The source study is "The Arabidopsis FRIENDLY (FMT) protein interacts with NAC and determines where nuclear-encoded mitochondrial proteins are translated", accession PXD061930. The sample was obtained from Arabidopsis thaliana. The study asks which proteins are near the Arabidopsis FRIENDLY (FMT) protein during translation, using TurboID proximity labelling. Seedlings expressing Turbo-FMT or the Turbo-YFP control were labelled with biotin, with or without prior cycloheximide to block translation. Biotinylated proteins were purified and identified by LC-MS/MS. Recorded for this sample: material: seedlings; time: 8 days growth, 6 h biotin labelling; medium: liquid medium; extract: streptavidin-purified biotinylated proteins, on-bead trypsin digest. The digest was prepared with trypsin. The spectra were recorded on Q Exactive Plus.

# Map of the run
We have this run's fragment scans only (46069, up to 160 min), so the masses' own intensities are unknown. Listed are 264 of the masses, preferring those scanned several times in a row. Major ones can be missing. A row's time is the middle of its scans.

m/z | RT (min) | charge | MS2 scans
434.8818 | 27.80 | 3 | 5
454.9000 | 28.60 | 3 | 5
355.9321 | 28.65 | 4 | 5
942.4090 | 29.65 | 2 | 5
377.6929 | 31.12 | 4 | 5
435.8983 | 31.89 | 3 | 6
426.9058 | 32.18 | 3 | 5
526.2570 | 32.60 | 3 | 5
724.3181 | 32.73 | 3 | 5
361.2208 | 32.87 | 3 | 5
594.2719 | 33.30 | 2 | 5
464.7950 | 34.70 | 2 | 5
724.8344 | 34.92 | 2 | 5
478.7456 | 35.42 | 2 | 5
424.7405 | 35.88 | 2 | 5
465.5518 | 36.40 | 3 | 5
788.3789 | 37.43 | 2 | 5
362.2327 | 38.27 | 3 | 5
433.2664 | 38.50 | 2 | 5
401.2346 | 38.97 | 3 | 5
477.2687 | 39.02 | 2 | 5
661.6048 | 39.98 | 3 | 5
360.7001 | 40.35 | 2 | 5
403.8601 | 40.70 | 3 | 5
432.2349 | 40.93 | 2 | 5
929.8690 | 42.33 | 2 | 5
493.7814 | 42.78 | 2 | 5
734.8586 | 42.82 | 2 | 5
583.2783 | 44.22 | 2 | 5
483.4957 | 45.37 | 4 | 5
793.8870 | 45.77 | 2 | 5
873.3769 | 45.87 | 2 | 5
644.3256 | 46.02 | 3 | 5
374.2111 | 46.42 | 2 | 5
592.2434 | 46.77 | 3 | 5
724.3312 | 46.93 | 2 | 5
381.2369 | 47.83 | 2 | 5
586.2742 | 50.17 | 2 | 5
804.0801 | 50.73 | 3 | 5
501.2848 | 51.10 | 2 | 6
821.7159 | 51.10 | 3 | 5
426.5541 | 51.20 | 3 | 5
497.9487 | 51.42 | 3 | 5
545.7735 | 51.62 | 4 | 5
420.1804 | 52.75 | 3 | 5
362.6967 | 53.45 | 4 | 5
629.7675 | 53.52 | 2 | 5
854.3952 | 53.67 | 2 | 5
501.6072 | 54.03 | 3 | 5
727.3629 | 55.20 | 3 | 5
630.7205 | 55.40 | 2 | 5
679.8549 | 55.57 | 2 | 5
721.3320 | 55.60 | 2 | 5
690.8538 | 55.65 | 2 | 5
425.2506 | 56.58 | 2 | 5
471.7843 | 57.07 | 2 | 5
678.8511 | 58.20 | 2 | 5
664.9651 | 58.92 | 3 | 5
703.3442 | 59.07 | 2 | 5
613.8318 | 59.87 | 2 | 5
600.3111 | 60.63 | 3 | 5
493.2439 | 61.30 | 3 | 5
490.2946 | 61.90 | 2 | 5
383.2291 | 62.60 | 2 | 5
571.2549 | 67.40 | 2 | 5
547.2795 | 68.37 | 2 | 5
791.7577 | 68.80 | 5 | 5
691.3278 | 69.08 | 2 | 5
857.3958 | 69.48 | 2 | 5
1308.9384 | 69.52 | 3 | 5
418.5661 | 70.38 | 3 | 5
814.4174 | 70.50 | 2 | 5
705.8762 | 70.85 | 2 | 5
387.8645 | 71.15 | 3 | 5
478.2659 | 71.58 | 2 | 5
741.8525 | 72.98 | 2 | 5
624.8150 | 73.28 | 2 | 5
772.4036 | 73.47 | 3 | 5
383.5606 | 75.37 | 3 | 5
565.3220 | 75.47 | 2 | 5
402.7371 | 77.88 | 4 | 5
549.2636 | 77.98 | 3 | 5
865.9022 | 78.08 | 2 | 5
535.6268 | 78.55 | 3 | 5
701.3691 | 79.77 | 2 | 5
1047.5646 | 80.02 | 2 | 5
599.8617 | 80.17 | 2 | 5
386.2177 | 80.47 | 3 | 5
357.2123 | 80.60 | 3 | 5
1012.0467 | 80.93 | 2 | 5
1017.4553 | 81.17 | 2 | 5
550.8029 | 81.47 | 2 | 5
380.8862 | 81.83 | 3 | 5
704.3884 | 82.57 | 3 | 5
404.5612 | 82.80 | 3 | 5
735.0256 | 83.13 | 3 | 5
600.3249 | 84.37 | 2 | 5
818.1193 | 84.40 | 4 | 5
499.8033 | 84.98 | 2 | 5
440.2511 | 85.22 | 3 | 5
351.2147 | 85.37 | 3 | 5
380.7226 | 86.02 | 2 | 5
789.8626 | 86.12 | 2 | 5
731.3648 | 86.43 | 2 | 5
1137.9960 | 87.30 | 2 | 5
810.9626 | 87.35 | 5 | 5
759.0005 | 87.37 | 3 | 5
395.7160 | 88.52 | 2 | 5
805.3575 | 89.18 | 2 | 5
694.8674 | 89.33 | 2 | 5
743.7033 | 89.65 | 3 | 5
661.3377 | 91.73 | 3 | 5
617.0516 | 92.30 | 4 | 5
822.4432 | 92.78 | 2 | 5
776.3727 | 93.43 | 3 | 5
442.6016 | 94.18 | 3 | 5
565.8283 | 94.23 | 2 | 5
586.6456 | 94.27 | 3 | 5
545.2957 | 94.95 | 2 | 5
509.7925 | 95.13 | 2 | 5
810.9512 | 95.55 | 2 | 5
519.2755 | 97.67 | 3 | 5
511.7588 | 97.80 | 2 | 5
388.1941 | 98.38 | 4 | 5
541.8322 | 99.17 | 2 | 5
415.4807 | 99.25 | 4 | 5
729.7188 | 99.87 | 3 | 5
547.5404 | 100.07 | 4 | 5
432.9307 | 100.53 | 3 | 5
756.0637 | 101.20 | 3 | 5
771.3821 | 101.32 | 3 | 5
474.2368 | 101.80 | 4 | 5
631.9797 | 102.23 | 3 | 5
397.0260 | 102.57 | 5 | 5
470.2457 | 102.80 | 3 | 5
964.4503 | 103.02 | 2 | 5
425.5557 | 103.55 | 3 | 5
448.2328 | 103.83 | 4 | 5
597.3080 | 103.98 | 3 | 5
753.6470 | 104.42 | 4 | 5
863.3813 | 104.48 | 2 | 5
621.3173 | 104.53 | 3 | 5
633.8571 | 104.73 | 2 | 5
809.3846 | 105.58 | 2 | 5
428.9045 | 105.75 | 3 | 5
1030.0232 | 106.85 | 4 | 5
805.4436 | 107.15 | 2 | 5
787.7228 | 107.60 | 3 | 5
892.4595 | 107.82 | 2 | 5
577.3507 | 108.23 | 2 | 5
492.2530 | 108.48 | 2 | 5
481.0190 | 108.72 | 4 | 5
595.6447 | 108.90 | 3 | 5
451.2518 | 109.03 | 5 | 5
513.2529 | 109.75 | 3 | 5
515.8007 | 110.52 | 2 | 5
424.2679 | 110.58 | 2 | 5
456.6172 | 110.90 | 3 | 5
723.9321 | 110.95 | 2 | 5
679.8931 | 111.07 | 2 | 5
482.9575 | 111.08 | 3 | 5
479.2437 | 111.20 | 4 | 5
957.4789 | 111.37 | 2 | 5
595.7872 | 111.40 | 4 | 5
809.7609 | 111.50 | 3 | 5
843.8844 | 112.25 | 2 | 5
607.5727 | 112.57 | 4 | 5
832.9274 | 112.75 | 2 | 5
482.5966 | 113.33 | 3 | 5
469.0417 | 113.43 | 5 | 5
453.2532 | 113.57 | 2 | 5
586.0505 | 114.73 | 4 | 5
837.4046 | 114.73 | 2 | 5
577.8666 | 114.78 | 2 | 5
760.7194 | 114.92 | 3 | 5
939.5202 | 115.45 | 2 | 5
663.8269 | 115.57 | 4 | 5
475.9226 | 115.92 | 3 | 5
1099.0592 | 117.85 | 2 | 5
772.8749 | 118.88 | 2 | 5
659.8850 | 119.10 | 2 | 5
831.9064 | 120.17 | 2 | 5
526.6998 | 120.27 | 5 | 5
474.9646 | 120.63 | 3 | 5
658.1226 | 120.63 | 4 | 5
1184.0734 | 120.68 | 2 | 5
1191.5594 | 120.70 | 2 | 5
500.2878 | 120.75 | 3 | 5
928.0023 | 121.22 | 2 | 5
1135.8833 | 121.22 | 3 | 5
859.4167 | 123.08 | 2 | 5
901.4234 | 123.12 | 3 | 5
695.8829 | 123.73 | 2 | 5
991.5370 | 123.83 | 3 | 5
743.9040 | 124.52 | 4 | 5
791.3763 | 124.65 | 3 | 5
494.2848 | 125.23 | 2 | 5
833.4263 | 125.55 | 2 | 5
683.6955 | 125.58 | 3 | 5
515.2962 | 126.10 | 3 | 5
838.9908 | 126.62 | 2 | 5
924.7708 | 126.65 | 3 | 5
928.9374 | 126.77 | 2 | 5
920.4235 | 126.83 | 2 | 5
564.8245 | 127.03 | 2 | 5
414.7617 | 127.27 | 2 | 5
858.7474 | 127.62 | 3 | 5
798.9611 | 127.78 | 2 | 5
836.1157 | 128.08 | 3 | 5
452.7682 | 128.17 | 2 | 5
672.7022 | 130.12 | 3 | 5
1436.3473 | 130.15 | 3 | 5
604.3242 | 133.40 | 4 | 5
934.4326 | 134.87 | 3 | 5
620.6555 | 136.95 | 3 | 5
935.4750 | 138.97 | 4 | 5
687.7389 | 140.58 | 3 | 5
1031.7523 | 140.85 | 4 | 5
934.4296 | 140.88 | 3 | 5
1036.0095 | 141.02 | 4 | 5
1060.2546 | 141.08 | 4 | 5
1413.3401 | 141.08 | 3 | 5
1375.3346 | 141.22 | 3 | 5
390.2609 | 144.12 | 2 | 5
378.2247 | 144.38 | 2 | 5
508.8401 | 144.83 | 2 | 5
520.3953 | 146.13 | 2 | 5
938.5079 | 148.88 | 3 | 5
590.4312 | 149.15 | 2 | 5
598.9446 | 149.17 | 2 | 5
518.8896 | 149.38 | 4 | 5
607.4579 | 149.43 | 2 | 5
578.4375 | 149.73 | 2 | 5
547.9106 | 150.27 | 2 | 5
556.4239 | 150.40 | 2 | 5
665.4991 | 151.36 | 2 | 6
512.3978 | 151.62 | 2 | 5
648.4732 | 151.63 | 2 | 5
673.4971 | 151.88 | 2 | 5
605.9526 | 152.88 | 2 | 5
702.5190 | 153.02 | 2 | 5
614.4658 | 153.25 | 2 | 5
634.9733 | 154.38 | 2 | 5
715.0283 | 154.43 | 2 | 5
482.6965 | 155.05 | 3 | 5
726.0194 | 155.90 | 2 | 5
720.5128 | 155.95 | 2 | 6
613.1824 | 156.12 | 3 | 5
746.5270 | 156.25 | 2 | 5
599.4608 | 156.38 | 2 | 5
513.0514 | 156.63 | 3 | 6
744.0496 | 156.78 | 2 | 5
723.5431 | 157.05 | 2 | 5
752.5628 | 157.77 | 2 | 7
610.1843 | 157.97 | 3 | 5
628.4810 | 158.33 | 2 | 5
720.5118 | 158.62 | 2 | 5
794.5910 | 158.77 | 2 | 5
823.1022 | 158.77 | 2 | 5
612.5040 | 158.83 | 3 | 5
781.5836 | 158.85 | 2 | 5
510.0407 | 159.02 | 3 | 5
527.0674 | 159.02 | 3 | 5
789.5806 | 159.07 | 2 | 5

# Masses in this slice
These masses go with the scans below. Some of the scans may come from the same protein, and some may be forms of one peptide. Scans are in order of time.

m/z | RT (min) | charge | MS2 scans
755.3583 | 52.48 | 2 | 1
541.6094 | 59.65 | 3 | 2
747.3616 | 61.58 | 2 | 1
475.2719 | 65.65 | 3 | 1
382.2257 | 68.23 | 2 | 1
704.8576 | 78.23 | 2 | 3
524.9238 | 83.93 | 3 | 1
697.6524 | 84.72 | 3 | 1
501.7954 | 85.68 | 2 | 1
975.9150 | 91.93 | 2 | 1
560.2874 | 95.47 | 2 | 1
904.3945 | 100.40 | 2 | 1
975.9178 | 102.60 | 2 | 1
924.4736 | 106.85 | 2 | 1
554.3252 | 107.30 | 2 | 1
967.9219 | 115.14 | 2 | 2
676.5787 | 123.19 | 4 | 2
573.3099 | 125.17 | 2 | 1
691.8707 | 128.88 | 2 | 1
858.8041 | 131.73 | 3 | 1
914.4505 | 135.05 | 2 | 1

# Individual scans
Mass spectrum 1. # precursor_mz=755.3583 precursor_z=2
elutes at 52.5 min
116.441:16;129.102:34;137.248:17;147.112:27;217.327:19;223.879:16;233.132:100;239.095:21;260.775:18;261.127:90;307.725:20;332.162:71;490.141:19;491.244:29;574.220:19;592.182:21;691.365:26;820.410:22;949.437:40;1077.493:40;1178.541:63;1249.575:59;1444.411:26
Fragment annotation:
- 129.10: y(1)-H2O
- 147.11: y(1)
- 233.13: a(2)
- 261.13: b(2)
- 332.16: b(3)
- 491.24: y(4)
- 691.37: y(6)
- 820.41: y(7)
- 949.44: y(8)
- 1077.49: y(9)
- 1178.54: y(10)
- 1249.58: y(11)
First choice: M[+15.9949]LATQEESIQTDK
Match confidence: confident, 99%
Source protein: Autophagy-related protein 2 (ATG2, F8S296)

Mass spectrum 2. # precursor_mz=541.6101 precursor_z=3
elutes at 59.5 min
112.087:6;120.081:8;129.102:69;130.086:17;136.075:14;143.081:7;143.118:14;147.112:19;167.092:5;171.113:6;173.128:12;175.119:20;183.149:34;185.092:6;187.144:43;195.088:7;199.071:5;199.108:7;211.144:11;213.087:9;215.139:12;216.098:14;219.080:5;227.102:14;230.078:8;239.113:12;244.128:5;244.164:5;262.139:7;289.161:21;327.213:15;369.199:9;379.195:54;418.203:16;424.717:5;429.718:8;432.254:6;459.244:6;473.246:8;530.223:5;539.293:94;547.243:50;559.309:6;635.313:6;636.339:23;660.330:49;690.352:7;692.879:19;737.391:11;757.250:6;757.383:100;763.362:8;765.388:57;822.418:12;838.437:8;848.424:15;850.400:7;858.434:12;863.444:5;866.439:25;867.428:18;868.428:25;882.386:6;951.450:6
Fragment annotation:
- 112.09: R-NH3 immonium
- 143.12: a(2)
- 171.11: b(2)
- 175.12: y(1)
- 183.15: int. PL-CO
- 185.09: int. PD-CO
- 199.11: int. TP
- 211.14: int. PL
- 213.09: int. PD
- 227.10: int. PE
- 289.16: y(2)
- 327.21: b(3)
- 379.20: y(6)^2
- 418.20: y(3)
- 424.72: b(8)-H2O^2
- 429.72: y(7)^2
- 473.25: b(9)-H2O^2
- 530.22: y(4)-NH3
- 539.29: b(5)
- 547.24: y(4)
- 636.34: b(6)
- 660.33: y(5)
- 737.39: a(7)
- 757.38: y(6)
- 765.39: b(7)
- 838.44: a(8)
- 848.42: b(8)-H2O
- 858.43: y(7)
- 866.44: b(8)
First choice: AVRPDPETPLEENR
Match confidence: confident, 99%
Source protein: Autophagy-related protein 2 (ATG2, F8S296)

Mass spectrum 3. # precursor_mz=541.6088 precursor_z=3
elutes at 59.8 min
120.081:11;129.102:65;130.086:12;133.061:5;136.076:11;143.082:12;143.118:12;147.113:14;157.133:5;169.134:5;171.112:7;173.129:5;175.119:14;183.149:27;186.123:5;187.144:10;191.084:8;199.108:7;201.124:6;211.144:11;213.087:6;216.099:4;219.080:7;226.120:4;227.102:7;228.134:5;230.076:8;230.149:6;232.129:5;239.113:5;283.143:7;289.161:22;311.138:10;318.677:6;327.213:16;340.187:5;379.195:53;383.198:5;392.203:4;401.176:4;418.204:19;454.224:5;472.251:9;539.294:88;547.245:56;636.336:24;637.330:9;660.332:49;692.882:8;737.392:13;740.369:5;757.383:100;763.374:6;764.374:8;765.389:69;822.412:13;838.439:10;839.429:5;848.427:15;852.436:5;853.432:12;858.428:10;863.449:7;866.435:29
Same precursor as scan 2 and at about the same time. The peaks in common include scan 2's y(1), y(2), y(3), y(4), y(5), y(6), y(6)^2 and y(7).
Fragment annotation:
- 143.12: a(2)
- 171.11: b(2)
- 175.12: y(1)
- 183.15: int. PL-CO
- 199.11: int. TP
- 211.14: int. PL
- 213.09: int. PD
- 227.10: int. PE
- 289.16: y(2)
- 318.68: b(6)^2
- 327.21: b(3)
- 340.19: int. PLE
- 379.20: y(6)^2
- 383.20: b(7)^2
- 401.18: y(3)-NH3
- 418.20: y(3)
- 539.29: b(5)
- 547.25: y(4)
- 660.33: y(5)
- 737.39: a(7)
- 757.38: y(6)
- 765.39: b(7)
- 838.44: a(8)
- 848.43: b(8)-H2O
- 858.43: y(7)
- 866.44: b(8)
First choice: AVRPDPETPLEENR
Match confidence: confident, 99%
Source protein: Autophagy-related protein 2 (ATG2, F8S296)

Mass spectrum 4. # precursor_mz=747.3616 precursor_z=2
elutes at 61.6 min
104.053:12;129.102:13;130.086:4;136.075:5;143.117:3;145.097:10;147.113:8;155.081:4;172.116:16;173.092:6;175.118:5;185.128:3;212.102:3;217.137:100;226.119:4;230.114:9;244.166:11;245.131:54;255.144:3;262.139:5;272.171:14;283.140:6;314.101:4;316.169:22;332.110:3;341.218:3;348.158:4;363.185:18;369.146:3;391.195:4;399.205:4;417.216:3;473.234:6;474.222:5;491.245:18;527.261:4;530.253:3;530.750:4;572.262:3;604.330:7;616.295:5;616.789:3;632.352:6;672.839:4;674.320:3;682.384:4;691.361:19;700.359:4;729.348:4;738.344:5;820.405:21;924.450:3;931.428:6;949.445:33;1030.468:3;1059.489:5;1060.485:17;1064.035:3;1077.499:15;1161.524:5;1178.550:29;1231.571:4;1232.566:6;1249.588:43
Relative to scan 1, this peptide measures about 15.99 Da lighter. The peaks in common include scan 1's y(1), y(4), y(6), y(7), y(8), y(9), y(10) and y(11). Moved by the same mass: scan 1's b(2) to 245.13, b(3) to 316.17.
Fragment annotation:
- 104.05: M immonium
- 129.10: y(1)-H2O
- 130.09: y(1)-NH3
- 145.10: int. AT-CO
- 147.11: y(1)
- 155.08: int. AT-H2O
- 173.09: int. AT
- 185.13: int. LA
- 212.10: int. TQ-H2O
- 217.14: a(2)
- 230.11: int. TQ
- 245.13: b(2)
- 262.14: y(2)
- 316.17: b(3)
- 363.19: y(3)
- 399.21: b(4)-H2O
- 417.22: b(4)
- 473.23: y(4)-H2O
- 474.22: y(4)-NH3
- 491.25: y(4)
- 527.26: b(5)-H2O
- 530.25: y(9)-H2O^2
- 530.75: y(9)-H2O^2+i
- 604.33: y(5)
- 616.30: y(11)-H2O^2
- 616.79: y(11)-NH3^2
- 672.84: y(12)-H2O^2
- 674.32: b(6)
- 691.36: y(6)
- 820.41: y(7)
- 931.43: y(8)-H2O
- 949.45: y(8)
- 1059.49: y(9)-H2O
- 1060.49: y(9)-NH3
- 1077.50: y(9)
- 1161.52: y(10)-NH3
- 1178.55: y(10)
- 1231.57: y(11)-H2O
- 1232.57: y(11)-H2O+i
- 1249.59: y(11)
First choice: MLATQEESIQTDK
Match confidence: confident, 99%
Source protein: Autophagy-related protein 2 (ATG2, F8S296)

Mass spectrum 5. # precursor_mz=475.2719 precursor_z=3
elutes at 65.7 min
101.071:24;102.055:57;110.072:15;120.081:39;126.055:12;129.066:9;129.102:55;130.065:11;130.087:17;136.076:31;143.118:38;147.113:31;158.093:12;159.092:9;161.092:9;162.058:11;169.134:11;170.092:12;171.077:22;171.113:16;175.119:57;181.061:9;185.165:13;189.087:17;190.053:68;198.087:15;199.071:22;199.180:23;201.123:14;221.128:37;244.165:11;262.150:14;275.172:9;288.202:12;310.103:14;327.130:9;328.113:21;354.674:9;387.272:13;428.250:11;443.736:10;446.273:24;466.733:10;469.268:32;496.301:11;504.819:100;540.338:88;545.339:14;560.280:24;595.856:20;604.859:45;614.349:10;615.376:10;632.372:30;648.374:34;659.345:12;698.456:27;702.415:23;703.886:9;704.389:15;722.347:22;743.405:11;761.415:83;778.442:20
Fragment annotation:
- 101.07: a(1)
- 102.06: E immonium
- 158.09: y(1)-NH3
- 175.12: y(1)
- 198.09: b(2)-H2O
- 199.07: b(2)-NH3
- 288.20: y(2)
- 327.13: b(3)-H2O
- 328.11: b(3)-NH3
- 354.67: b(7)-H2O^2
- 387.27: y(3)
- 469.27: parent-H2O^3
- 496.30: y(9)-NH3^2
- 504.82: y(9)^2
- 540.34: y(10)^2
- 595.86: y(11)-H2O^2
- 604.86: y(11)^2
- 648.37: y(12)^2
- 698.46: y(6)
First choice: QSEAGPRPTLVLR
Match confidence: confident, 99%
Source protein: Autophagy-related protein 2 (ATG2, F8S296)

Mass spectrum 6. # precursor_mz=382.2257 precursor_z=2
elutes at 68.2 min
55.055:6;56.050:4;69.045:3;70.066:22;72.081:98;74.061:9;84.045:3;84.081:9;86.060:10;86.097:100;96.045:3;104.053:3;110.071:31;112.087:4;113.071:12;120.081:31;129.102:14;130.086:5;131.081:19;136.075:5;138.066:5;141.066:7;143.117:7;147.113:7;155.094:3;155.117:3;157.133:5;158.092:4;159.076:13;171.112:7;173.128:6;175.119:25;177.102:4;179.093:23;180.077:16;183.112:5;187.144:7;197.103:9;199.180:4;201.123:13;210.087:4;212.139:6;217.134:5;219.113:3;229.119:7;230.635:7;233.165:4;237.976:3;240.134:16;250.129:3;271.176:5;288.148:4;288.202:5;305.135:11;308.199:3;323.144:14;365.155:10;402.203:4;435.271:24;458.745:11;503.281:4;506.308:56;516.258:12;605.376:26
Fragment annotation:
- 72.08: V immonium
- 74.06: T immonium
- 86.10: L/I immonium
- 112.09: R-NH3 immonium
- 120.08: F immonium
- 131.08: a(2)
- 141.07: b(2)-H2O
- 143.12: int. VA-CO
- 158.09: y(1)-NH3
- 159.08: b(2)
- 171.11: int. VA
- 173.13: int. TV-CO
- 175.12: y(1)
- 183.11: int. TV-H2O
- 201.12: int. TV
- 219.11: int. AF
- 240.13: b(3)-H2O
- 271.18: y(2)-NH3
- 288.20: y(2)
- 435.27: y(3)
- 506.31: y(4)
- 605.38: y(5)
First choice: GTVAFLR
Match confidence: fairly confident, 90%
Source protein: Autophagy-related protein 2 (ATG2, F8S296)

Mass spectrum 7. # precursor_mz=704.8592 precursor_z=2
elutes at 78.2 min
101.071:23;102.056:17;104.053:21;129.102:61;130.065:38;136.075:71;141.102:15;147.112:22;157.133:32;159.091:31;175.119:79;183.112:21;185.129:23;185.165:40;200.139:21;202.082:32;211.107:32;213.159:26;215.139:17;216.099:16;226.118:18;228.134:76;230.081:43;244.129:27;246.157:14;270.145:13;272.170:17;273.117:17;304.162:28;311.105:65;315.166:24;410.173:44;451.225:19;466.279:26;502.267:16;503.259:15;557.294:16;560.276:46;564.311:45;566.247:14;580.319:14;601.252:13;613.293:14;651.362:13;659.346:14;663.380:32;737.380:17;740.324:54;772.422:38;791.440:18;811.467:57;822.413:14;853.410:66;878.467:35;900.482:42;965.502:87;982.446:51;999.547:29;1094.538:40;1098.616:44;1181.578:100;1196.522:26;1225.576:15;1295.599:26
Fragment annotation:
- 101.07: Q immonium
- 102.06: E immonium
- 175.12: y(1)
- 200.14: a(2)
- 211.11: b(2)-NH3
- 228.13: b(2)
- 304.16: y(2)
- 315.17: b(3)
- 564.31: y(4)
- 601.25: b(6)-NH3
- 663.38: y(5)
- 791.44: y(6)
- 878.47: y(7)
- 965.50: y(8)
- 1094.54: y(9)
- 1181.58: y(10)
First choice: INSESSQVFLER
Match confidence: confident, 99%
Source protein: Autophagy-related protein 2 (ATG2, F8S296)
Probably mixed in: ALDKELSSDFER, charge 2, m/z 705.35; its peaks: b(2) 185.13, y(3) 451.23, b(5) 557.29, y(6) 740.32, y(8) 982.45

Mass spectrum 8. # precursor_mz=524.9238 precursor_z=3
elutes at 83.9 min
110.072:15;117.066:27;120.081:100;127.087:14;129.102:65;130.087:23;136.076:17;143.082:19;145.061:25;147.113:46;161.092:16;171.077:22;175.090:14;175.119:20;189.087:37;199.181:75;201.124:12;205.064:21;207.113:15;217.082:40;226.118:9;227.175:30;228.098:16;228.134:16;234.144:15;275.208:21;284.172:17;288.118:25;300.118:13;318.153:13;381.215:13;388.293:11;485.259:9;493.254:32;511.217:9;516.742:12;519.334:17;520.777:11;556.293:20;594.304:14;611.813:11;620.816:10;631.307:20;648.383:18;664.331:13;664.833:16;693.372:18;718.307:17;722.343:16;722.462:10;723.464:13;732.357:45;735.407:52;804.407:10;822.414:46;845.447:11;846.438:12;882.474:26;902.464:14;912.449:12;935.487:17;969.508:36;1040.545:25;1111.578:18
Fragment annotation:
- 117.07: a(2)
- 120.08: F immonium
- 129.10: y(1)-H2O
- 130.09: y(1)-NH3
- 145.06: b(2)
- 147.11: y(1)
- 228.10: b(3)-H2O
- 275.21: y(2)
- 288.12: int. SEA
- 388.29: y(3)
- 485.26: y(8)^2
- 519.33: y(4)
- 520.78: y(9)^2
- 556.29: y(10)^2
- 611.81: y(11)-H2O^2
- 620.82: y(11)^2
- 664.33: y(12)^2
- 664.83: y(12)^2+i
- 735.41: y(6)
- 882.47: y(7)
- 969.51: y(8)
- 1040.55: y(9)
- 1111.58: y(10)
First choice: GSTSEAASFSEMLKK
Match confidence: confident, 99%
Source protein: GYF domain-containing protein (At1g27430, F4HSW8)

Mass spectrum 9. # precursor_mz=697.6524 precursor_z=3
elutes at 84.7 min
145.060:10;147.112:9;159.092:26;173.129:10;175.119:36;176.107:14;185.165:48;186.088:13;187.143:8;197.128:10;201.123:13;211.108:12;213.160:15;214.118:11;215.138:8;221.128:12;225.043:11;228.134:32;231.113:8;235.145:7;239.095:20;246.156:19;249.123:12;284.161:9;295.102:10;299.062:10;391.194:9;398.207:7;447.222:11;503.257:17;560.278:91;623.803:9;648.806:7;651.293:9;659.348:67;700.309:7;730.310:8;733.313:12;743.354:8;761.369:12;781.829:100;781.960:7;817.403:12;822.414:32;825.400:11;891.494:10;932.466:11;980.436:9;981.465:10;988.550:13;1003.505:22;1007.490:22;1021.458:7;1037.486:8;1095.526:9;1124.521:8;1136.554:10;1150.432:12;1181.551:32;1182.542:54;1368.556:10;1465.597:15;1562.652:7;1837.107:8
Fragment annotation:
- 175.12: y(1)
- 211.11: b(2)-NH3
- 228.13: b(2)
- 391.19: y(3)
- 398.21: b(4)-H2O
- 730.31: y(6)
- 733.31: y(13)^2
- 781.83: y(14)^2
- 1150.43: y(10)
- 1368.56: y(12)
- 1465.60: y(13)
- 1562.65: y(14)
First choice: VQTSLPPFASSDMHSDSER
Match confidence: fairly confident, 90%
Source protein: Autophagy-related protein 2 (ATG2, F8S296)

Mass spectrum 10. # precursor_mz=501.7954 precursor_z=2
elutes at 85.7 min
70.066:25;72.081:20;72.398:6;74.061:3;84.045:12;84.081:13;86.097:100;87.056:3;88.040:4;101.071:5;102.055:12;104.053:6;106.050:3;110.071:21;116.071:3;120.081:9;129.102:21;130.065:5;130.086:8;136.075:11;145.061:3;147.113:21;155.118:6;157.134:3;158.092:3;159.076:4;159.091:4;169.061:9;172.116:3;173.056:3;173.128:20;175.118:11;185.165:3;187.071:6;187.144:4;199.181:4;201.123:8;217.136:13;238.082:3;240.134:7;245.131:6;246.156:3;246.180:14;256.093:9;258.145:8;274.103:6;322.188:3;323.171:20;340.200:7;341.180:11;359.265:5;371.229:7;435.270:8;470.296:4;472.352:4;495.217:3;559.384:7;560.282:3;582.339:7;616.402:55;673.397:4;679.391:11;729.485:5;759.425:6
Fragment annotation:
- 72.08: V immonium
- 84.05: E-H2O immonium
- 84.08: K-NH3 immonium
- 86.10: L/I immonium
- 102.06: a(1)
- 129.10: y(1)-H2O
- 130.09: y(1)-NH3
- 145.06: int. GS
- 147.11: y(1)
- 159.08: a(2)
- 169.06: b(2)-H2O
- 173.13: int. SI-CO
- 187.07: b(2)
- 201.12: int. SI
- 240.13: int. GSI-H2O
- 246.18: y(2)
- 256.09: b(3)-H2O
- 258.15: int. GSI
- 274.10: b(3)
- 359.27: y(3)
- 371.23: int. IGSL
- 472.35: y(4)
- 559.38: y(5)
- 616.40: y(6)
- 729.49: y(7)
First choice: EGSIGSLLVK
Match confidence: confident, 99%
Source protein: Autophagy-related protein 2 (ATG2, F8S296)

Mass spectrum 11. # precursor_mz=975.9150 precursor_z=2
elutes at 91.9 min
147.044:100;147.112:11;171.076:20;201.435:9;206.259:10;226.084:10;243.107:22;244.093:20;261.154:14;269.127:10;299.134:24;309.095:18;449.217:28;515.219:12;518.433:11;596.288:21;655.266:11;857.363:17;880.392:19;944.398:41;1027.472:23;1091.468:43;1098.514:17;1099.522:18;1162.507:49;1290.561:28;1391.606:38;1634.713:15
Fragment annotation:
- 147.11: y(1)
- 171.08: b(2)-H2O
- 226.08: int. NE-H2O
- 243.11: int. QN
- 244.09: int. NE
- 261.15: y(2)
- 299.13: b(3)-H2O
- 449.22: y(4)
- 596.29: y(5)
- 857.36: y(7)
- 944.40: y(8)
- 1027.47: y(9)-CH4SO
- 1091.47: y(9)
- 1162.51: y(10)
- 1290.56: y(11)
- 1391.61: y(12)
- 1634.71: y(14)
First choice: STQNETQAFSNM[+15.9949]FGMNK
Match confidence: fairly confident, 90%
Source protein: GYF domain-containing protein (At1g27430, F4HSW8)

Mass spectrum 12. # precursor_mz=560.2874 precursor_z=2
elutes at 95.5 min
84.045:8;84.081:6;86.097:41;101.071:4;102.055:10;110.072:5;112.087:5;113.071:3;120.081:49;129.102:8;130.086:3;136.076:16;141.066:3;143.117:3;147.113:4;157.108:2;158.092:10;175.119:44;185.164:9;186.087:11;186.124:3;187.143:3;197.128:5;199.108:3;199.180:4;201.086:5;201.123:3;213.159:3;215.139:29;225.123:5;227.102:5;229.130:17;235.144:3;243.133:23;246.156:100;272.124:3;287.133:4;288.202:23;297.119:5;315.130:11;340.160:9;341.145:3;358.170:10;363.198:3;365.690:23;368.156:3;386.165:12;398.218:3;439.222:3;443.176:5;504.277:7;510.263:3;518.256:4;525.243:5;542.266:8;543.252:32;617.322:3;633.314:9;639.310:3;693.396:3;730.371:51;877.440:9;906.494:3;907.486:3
Fragment annotation:
- 84.05: E-H2O immonium
- 86.10: L/I immonium
- 102.06: a(1)
- 112.09: R-NH3 immonium
- 120.08: F immonium
- 157.11: y(1)-H2O
- 158.09: y(1)-NH3
- 175.12: y(1)
- 199.11: int. PE-CO
- 215.14: a(2)
- 225.12: b(2)-H2O
- 227.10: int. PE
- 243.13: b(2)
- 288.20: y(2)
- 365.69: y(6)^2
- 439.22: y(7)^2
- 443.18: int. PETD
- 504.28: y(4)
- 633.31: y(5)
- 730.37: y(6)
- 877.44: y(7)
First choice: ELFPETDLR
Match confidence: confident, 99%
Source protein: Autophagy-related protein 2 (ATG2, F8S296)

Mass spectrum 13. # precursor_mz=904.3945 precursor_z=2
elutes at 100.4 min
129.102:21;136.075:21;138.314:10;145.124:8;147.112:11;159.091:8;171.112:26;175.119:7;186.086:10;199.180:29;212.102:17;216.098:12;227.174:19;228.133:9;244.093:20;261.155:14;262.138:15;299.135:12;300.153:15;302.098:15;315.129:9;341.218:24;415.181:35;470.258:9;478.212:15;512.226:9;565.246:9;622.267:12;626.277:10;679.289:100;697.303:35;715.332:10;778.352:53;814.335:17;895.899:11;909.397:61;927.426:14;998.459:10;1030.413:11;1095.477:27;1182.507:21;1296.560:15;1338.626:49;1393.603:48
Fragment annotation:
- 129.10: y(1)-H2O
- 147.11: y(1)
- 159.09: W immonium
- 171.11: b(2)
- 212.10: int. PN
- 262.14: y(2)
- 299.14: int. PNS
- 300.15: b(3)
- 302.10: int. GED
- 415.18: b(4)
- 478.21: y(4)
- 565.25: y(5)
- 622.27: y(6)
- 626.28: b(6)
- 679.29: y(7)
- 697.30: y(13)^2
- 778.35: y(8)
- 909.40: y(9)
- 1095.48: y(10)
- 1182.51: y(11)
- 1296.56: y(12)
- 1393.60: y(13)
First choice: LGEDPNSWMVGGSTDDK
Match confidence: confident, 99%
Source protein: GYF domain-containing protein (At1g27430, F4HSW8)

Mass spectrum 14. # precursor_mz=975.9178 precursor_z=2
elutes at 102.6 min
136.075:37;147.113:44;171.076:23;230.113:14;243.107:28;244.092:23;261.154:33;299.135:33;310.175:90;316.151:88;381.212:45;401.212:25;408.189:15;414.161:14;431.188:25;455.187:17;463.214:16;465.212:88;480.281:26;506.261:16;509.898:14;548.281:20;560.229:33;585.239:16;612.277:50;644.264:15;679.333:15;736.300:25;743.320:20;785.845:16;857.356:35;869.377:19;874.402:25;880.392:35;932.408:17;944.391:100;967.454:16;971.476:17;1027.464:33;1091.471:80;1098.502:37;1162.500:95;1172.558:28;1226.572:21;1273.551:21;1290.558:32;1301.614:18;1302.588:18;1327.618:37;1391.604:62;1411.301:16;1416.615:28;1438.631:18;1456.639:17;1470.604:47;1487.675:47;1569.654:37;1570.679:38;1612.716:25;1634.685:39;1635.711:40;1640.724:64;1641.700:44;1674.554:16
Same precursor as scan 11, but 11 min later. A modification may sit on another residue here, which would move the fragments between the two sites. Recurring here: scan 11's y(2), y(7), y(8), y(9), y(10), y(11), y(12) and y(14).
Fragment annotation:
- 147.11: y(1)
- 171.08: b(2)-H2O
- 230.11: int. TQ
- 243.11: int. QN
- 244.09: int. NE
- 261.15: y(2)
- 299.14: b(3)-H2O
- 401.21: y(4)-CH4SO
- 408.19: y(3)
- 414.16: b(4)-NH3
- 431.19: b(4)
- 465.21: y(4)
- 548.28: y(5)-CH4SO
- 560.23: b(5)
- 612.28: y(5)
- 743.32: y(6)
- 857.36: y(7)
- 880.39: y(8)-CH4SO
- 932.41: y(16)^2
- 944.39: y(8)
- 1027.46: y(9)-CH4SO
- 1091.47: y(9)
- 1098.50: y(10)-CH4SO
- 1162.50: y(10)
- 1273.55: y(11)-NH3
- 1290.56: y(11)
- 1391.60: y(12)
- 1634.69: y(14)
First choice: STQNETQAFSNMFGM[+15.9949]NK
Match confidence: confident, 99%
Source protein: GYF domain-containing protein (At1g27430, F4HSW8)

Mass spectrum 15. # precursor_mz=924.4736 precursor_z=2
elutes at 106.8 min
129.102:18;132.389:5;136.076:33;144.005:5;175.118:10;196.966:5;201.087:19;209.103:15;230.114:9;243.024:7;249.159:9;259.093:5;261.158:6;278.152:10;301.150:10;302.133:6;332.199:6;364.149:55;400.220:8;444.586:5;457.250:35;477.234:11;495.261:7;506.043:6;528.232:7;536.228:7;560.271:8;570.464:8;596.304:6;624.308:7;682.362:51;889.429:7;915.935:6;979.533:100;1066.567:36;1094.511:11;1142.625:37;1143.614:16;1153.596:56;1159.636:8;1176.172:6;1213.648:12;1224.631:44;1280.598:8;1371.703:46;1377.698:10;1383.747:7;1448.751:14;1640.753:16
Fragment annotation:
- 136.08: Y immonium
- 175.12: y(1)
- 201.09: b(2)
- 261.16: int. IF
- 332.20: int. IFA
- 364.15: b(3)
- 457.25: y(4)
- 477.23: b(4)
- 495.26: int. YIFA
- 596.30: a(5)
- 624.31: b(5)
- 682.36: y(6)
- 979.53: y(9)
- 1066.57: y(10)
- 1153.60: y(11)
- 1224.63: y(12)
- 1371.70: y(13)
First choice: AEYIFASSPSLPQPQGR
Match confidence: fairly confident, 90%
Source protein: Autophagy-related protein 2 (ATG2, F8S296)

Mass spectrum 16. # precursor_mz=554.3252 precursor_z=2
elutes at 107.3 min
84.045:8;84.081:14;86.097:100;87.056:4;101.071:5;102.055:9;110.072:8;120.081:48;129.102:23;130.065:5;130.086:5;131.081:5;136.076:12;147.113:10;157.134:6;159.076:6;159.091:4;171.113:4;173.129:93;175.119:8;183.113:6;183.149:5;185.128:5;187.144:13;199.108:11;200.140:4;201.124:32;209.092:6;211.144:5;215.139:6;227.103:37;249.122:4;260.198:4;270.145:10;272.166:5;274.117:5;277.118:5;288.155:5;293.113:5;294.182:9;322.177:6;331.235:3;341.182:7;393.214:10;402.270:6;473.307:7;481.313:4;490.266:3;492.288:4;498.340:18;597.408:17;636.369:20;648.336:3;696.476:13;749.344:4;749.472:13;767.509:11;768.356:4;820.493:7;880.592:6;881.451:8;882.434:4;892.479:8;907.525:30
Fragment annotation:
- 84.08: K-NH3 immonium
- 86.10: L/I immonium
- 129.10: y(1)-H2O
- 130.09: y(1)-NH3
- 131.08: int. SA-CO
- 136.08: Y immonium
- 147.11: y(1)
- 157.13: int. AL-CO
- 159.08: int. SA
- 173.13: a(2)
- 183.11: b(2)-H2O
- 185.13: int. AL
- 201.12: b(2)
- 260.20: y(2)
- 270.15: b(3)-H2O
- 288.16: b(3)
- 331.24: y(3)
- 341.18: b(4)-H2O
- 402.27: y(4)
- 473.31: y(5)
- 636.37: y(6)
- 820.49: y(8)
- 907.53: y(9)
First choice: SLSALYAAALK
Match confidence: confident, 99%
Source protein: Autophagy-related protein 2 (ATG2, F8S296)

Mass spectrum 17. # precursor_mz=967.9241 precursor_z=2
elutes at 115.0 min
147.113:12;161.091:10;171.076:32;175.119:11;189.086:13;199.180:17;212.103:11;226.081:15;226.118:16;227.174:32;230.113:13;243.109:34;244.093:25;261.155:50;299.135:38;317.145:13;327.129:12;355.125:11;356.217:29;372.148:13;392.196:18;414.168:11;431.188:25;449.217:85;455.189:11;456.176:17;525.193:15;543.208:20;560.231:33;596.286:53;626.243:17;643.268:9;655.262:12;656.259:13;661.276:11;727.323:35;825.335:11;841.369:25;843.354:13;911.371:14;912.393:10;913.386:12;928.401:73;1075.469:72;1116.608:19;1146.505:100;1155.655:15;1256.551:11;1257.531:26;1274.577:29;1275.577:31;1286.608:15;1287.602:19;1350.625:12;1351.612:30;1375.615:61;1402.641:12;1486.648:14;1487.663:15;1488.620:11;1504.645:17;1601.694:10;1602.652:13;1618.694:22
Compared with scan 11, this peptide measures about 15.98 Da lighter. Recurring here: scan 11's y(1), y(2), y(4) and y(5). Moved by the same mass: scan 11's y(7) to 841.37, y(8) to 928.40, y(9) to 1075.47, y(10) to 1146.51, y(11) to 1274.58.
Fragment annotation:
- 147.11: y(1)
- 161.09: a(2)
- 171.08: b(2)-H2O
- 189.09: b(2)
- 212.10: int. TQ-H2O
- 226.08: int. NE-H2O
- 230.11: int. TQ
- 243.11: int. QN
- 244.09: int. NE
- 261.16: y(2)
- 299.14: b(3)-H2O
- 317.15: b(3)
- 372.15: int. QNE
- 392.20: y(3)
- 431.19: b(4)
- 449.22: y(4)
- 543.21: b(5)-NH3
- 560.23: b(5)
- 596.29: y(5)
- 643.27: b(6)-H2O
- 661.28: b(6)
- 727.32: y(6)
- 841.37: y(7)
- 843.35: b(8)-NH3
- 911.37: y(8)-NH3
- 928.40: y(8)
- 1075.47: y(9)
- 1146.51: y(10)
- 1256.55: y(11)-H2O
- 1257.53: y(11)-NH3
- 1274.58: y(11)
- 1275.58: y(11)+i
- 1375.62: y(12)
- 1504.65: y(13)
- 1618.69: y(14)
First choice: STQNETQAFSNMFGMNK
Match confidence: confident, 99%
Source protein: GYF domain-containing protein (At1g27430, F4HSW8)

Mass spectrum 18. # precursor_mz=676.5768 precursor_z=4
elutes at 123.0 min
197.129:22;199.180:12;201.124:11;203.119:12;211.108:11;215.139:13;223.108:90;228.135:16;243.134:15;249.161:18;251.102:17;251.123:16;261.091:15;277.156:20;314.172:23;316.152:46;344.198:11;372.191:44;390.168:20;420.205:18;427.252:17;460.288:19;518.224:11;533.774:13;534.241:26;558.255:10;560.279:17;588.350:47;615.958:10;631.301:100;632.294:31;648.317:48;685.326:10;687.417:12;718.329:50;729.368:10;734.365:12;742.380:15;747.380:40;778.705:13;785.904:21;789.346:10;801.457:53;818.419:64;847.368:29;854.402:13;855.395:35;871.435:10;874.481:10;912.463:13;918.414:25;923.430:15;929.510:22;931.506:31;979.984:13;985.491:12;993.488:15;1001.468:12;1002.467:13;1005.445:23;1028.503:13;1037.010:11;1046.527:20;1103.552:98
Fragment annotation:
- 197.13: a(2)
- 316.15: y(5)^2
- 344.20: a(3)
- 372.19: b(3)
- 420.21: y(3)
- 534.24: y(4)
- 558.26: y(10)-H2O^2
- 615.96: y(16)^3
- 631.30: y(5)
- 718.33: y(6)
- 734.37: y(19)^3
- 785.90: b(13)^2
- 847.37: y(7)
- 918.41: y(8)
- 923.43: y(16)^2
- 979.98: y(17)^2
- 993.49: b(17)^2
- 1005.45: y(9)
- 1028.50: b(18)-NH3^2
- 1037.01: b(18)^2
First choice: [-17.0265]-QLFMELLHQRPGHQSAESPNMNR
Match confidence: confident, 99%
Source protein: GYF domain-containing protein (At1g27430, F4HSW8)
Probably mixed in: SYGDLAVFYYR, charge 2, m/z 677.33; its peaks: b(2) 251.10, y(4) 648.32, y(5) 747.38, y(6) 818.42, y(7) 931.51, y(9) 1103.55

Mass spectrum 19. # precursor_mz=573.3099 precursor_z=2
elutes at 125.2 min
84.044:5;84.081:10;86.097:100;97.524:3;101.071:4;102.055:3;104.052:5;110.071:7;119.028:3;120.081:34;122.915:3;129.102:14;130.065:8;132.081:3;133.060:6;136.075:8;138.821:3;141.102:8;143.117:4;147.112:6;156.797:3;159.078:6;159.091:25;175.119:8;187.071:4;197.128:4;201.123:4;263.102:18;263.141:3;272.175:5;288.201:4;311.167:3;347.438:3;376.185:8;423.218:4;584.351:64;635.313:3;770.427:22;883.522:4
Fragment annotation:
- 86.10: L/I immonium
- 120.08: F immonium
- 159.09: W immonium
- 175.12: y(1)
- 197.13: int. PV
- 263.10: b(2)
- 376.19: b(3)
- 584.35: y(5)
- 770.43: y(6)
- 883.52: y(7)
First choice: FDIWPVNVR
Match confidence: confident, 98%
Source protein: Autophagy-related protein 2 (ATG2, F8S296)

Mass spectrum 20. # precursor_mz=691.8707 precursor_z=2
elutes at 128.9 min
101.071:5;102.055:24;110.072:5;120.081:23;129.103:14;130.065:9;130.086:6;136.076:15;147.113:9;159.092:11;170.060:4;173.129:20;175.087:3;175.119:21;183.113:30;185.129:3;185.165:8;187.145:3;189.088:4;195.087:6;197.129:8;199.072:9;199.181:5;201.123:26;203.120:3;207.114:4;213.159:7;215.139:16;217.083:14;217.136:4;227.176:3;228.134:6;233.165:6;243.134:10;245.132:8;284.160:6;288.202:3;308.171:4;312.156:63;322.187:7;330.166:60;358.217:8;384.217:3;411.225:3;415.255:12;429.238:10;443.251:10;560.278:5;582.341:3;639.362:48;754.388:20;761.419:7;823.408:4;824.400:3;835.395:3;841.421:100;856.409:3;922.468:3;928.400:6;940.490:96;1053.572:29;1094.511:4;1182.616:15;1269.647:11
Fragment annotation:
- 102.06: E immonium
- 120.08: F immonium
- 173.13: a(2)
- 175.12: y(1)
- 183.11: b(2)-H2O
- 185.17: int. IV-CO
- 189.09: int. SE-CO
- 199.07: int. SE-H2O
- 201.12: b(2)
- 213.16: int. IV
- 215.14: int. EI-CO
- 217.08: int. SE
- 243.13: int. EI
- 312.16: b(3)-H2O
- 322.19: y(2)
- 330.17: b(3)
- 415.26: a(4)
- 429.24: int. SEIV
- 443.25: b(4)
- 582.34: y(4)
- 639.36: y(5)
- 754.39: y(6)
- 823.41: y(7)-H2O
- 824.40: y(7)-NH3
- 841.42: y(7)
- 940.49: y(8)
- 1053.57: y(9)
- 1182.62: y(10)
- 1269.65: y(11)
First choice: LSEIVSDGFLFR
Match confidence: confident, 99%
Source protein: Autophagy-related protein 2 (ATG2, F8S296)

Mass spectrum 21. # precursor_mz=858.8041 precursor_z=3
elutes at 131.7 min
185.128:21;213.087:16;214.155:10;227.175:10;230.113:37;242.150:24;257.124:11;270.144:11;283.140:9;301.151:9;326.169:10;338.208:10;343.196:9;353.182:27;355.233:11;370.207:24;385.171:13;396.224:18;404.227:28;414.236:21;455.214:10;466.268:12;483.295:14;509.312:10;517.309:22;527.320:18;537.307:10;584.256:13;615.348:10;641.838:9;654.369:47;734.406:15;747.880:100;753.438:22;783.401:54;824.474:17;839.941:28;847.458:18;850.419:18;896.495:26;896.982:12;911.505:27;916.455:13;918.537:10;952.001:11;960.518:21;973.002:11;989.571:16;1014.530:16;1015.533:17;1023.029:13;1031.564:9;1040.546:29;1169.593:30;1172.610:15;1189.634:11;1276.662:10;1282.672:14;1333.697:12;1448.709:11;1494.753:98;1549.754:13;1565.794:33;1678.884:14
Fragment annotation:
- 185.13: b(2)
- 213.09: int. PD
- 214.16: int. QL-CO
- 227.18: int. LL
- 230.11: int. TQ
- 242.15: int. QL
- 257.12: int. QQ
- 283.14: int. ATQ-H2O
- 301.15: int. ATQ
- 326.17: int. PDL
- 343.20: int. TQL
- 355.23: int. QLL
- 370.21: int. QLQ
- 396.22: b(4)-H2O
- 404.23: y(3)
- 414.24: b(4)
- 455.21: int. PDLE
- 483.30: int. LQQL
- 509.31: b(5)-H2O
- 517.31: y(4)
- 527.32: b(5)
- 584.26: int. PDLEE
- 641.84: y(11)^2
- 654.37: y(5)
- 747.88: y(13)^2
- 753.44: y(6)
- 783.40: y(14)^2
- 824.47: y(7)
- 839.94: y(15)^2
- 911.51: y(8)
- 952.00: y(17)-NH3^2
- 960.52: y(17)^2
- 1015.53: y(18)-H2O^2
- 1040.55: y(9)
- 1169.59: y(10)
- 1282.67: y(11)
- 1494.75: y(13)
- 1565.79: y(14)
- 1678.88: y(15)
First choice: LATQLQQLLAPDLEESAVHLQTR
Match confidence: confident, 99%
Source protein: Autophagy-related protein 2 (ATG2, F8S296)

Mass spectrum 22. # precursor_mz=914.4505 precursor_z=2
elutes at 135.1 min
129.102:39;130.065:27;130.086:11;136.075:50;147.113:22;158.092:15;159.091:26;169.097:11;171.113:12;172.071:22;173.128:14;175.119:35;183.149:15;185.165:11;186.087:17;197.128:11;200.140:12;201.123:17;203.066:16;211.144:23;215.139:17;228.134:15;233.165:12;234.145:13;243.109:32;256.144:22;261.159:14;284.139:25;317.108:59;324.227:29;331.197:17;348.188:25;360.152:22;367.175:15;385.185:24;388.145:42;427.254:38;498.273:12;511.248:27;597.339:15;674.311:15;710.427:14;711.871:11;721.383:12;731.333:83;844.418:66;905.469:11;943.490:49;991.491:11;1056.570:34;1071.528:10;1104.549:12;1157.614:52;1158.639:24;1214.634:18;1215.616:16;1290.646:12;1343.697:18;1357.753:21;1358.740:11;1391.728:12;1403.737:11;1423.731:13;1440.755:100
Fragment annotation:
- 129.10: y(1)-H2O
- 130.09: y(1)-NH3
- 136.08: Y immonium
- 147.11: y(1)
- 158.09: int. NA-CO
- 159.09: W immonium
- 169.10: int. AP
- 171.11: int. LG
- 186.09: int. NA
- 197.13: int. TL-H2O
- 203.07: b(2)
- 215.14: int. TL
- 234.15: y(2)
- 256.14: int. PW-CO
- 284.14: int. PW
- 317.11: b(3)
- 348.19: y(3)
- 360.15: a(4)
- 367.18: int. PWT-H2O
- 385.19: int. PWT
- 388.15: b(4)
- 498.27: int. PWTL
- 511.25: y(4)
- 597.34: int. PWTLV
- 674.31: y(5)
- 710.43: int. PWTLVL
- 711.87: y(12)-H2O^2
- 731.33: y(6)
- 844.42: y(7)
- 943.49: y(8)
- 1056.57: y(9)
- 1157.61: y(10)
- 1343.70: y(11)
- 1423.73: y(12)-NH3
- 1440.76: y(12)
First choice: SDNAPWTLVLGYYNSK
Match confidence: confident, 99%
Source protein: Autophagy-related protein 2 (ATG2, F8S296)

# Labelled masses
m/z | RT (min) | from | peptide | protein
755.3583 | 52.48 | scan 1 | M[+15.9949]LATQEESIQTDK | ATG2
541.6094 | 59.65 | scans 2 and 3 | AVRPDPETPLEENR | ATG2
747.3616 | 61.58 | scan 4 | MLATQEESIQTDK | ATG2
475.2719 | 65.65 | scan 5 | QSEAGPRPTLVLR | ATG2
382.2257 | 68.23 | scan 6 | GTVAFLR | ATG2
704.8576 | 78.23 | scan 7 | INSESSQVFLER | ATG2
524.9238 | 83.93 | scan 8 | GSTSEAASFSEMLKK | GYF domain-containing protein (F4HSW8)
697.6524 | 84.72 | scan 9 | VQTSLPPFASSDMHSDSER | ATG2
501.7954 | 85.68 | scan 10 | EGSIGSLLVK | ATG2
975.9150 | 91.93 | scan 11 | STQNETQAFSNM[+15.9949]FGMNK | GYF domain-containing protein (F4HSW8)
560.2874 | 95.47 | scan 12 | ELFPETDLR | ATG2
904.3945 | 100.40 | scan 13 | LGEDPNSWMVGGSTDDK | GYF domain-containing protein (F4HSW8)
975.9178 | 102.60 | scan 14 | STQNETQAFSNMFGM[+15.9949]NK | GYF domain-containing protein (F4HSW8)
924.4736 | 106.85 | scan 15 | AEYIFASSPSLPQPQGR | ATG2
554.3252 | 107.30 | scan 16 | SLSALYAAALK | ATG2
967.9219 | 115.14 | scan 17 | STQNETQAFSNMFGMNK | GYF domain-containing protein (F4HSW8)
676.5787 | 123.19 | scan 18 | [-17.0265]-QLFMELLHQRPGHQSAESPNMNR | GYF domain-containing protein (F4HSW8)
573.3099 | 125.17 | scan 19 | FDIWPVNVR | ATG2
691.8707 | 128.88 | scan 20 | LSEIVSDGFLFR | ATG2
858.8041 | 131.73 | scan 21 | LATQLQQLLAPDLEESAVHLQTR | ATG2
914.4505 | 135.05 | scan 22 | SDNAPWTLVLGYYNSK | ATG2

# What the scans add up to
- Scans 1, 2, 3, 4, 5, 6, 7, 9, 10, 12, 15, 16, 19, 20, 21 and 22: 14 peptides of Autophagy-related protein 2 (ATG2, F8S296). These scans cover residues 78-87, 193-205, 548-578, 799-811, 1201-1223, 1329-1340, 1371-1379, 1508-1523, 1540-1553, 1618-1626, 1703-1713, 1735-1741 and 1765-1781 of its 1892 residues.
- Scans 8, 11, 13, 14, 17 and 18: 4 peptides of GYF domain-containing protein (At1g27430, F4HSW8). These scans cover residues 1153-1169, 1172-1194, 1268-1284 and 1420-1434 of its 1492 residues.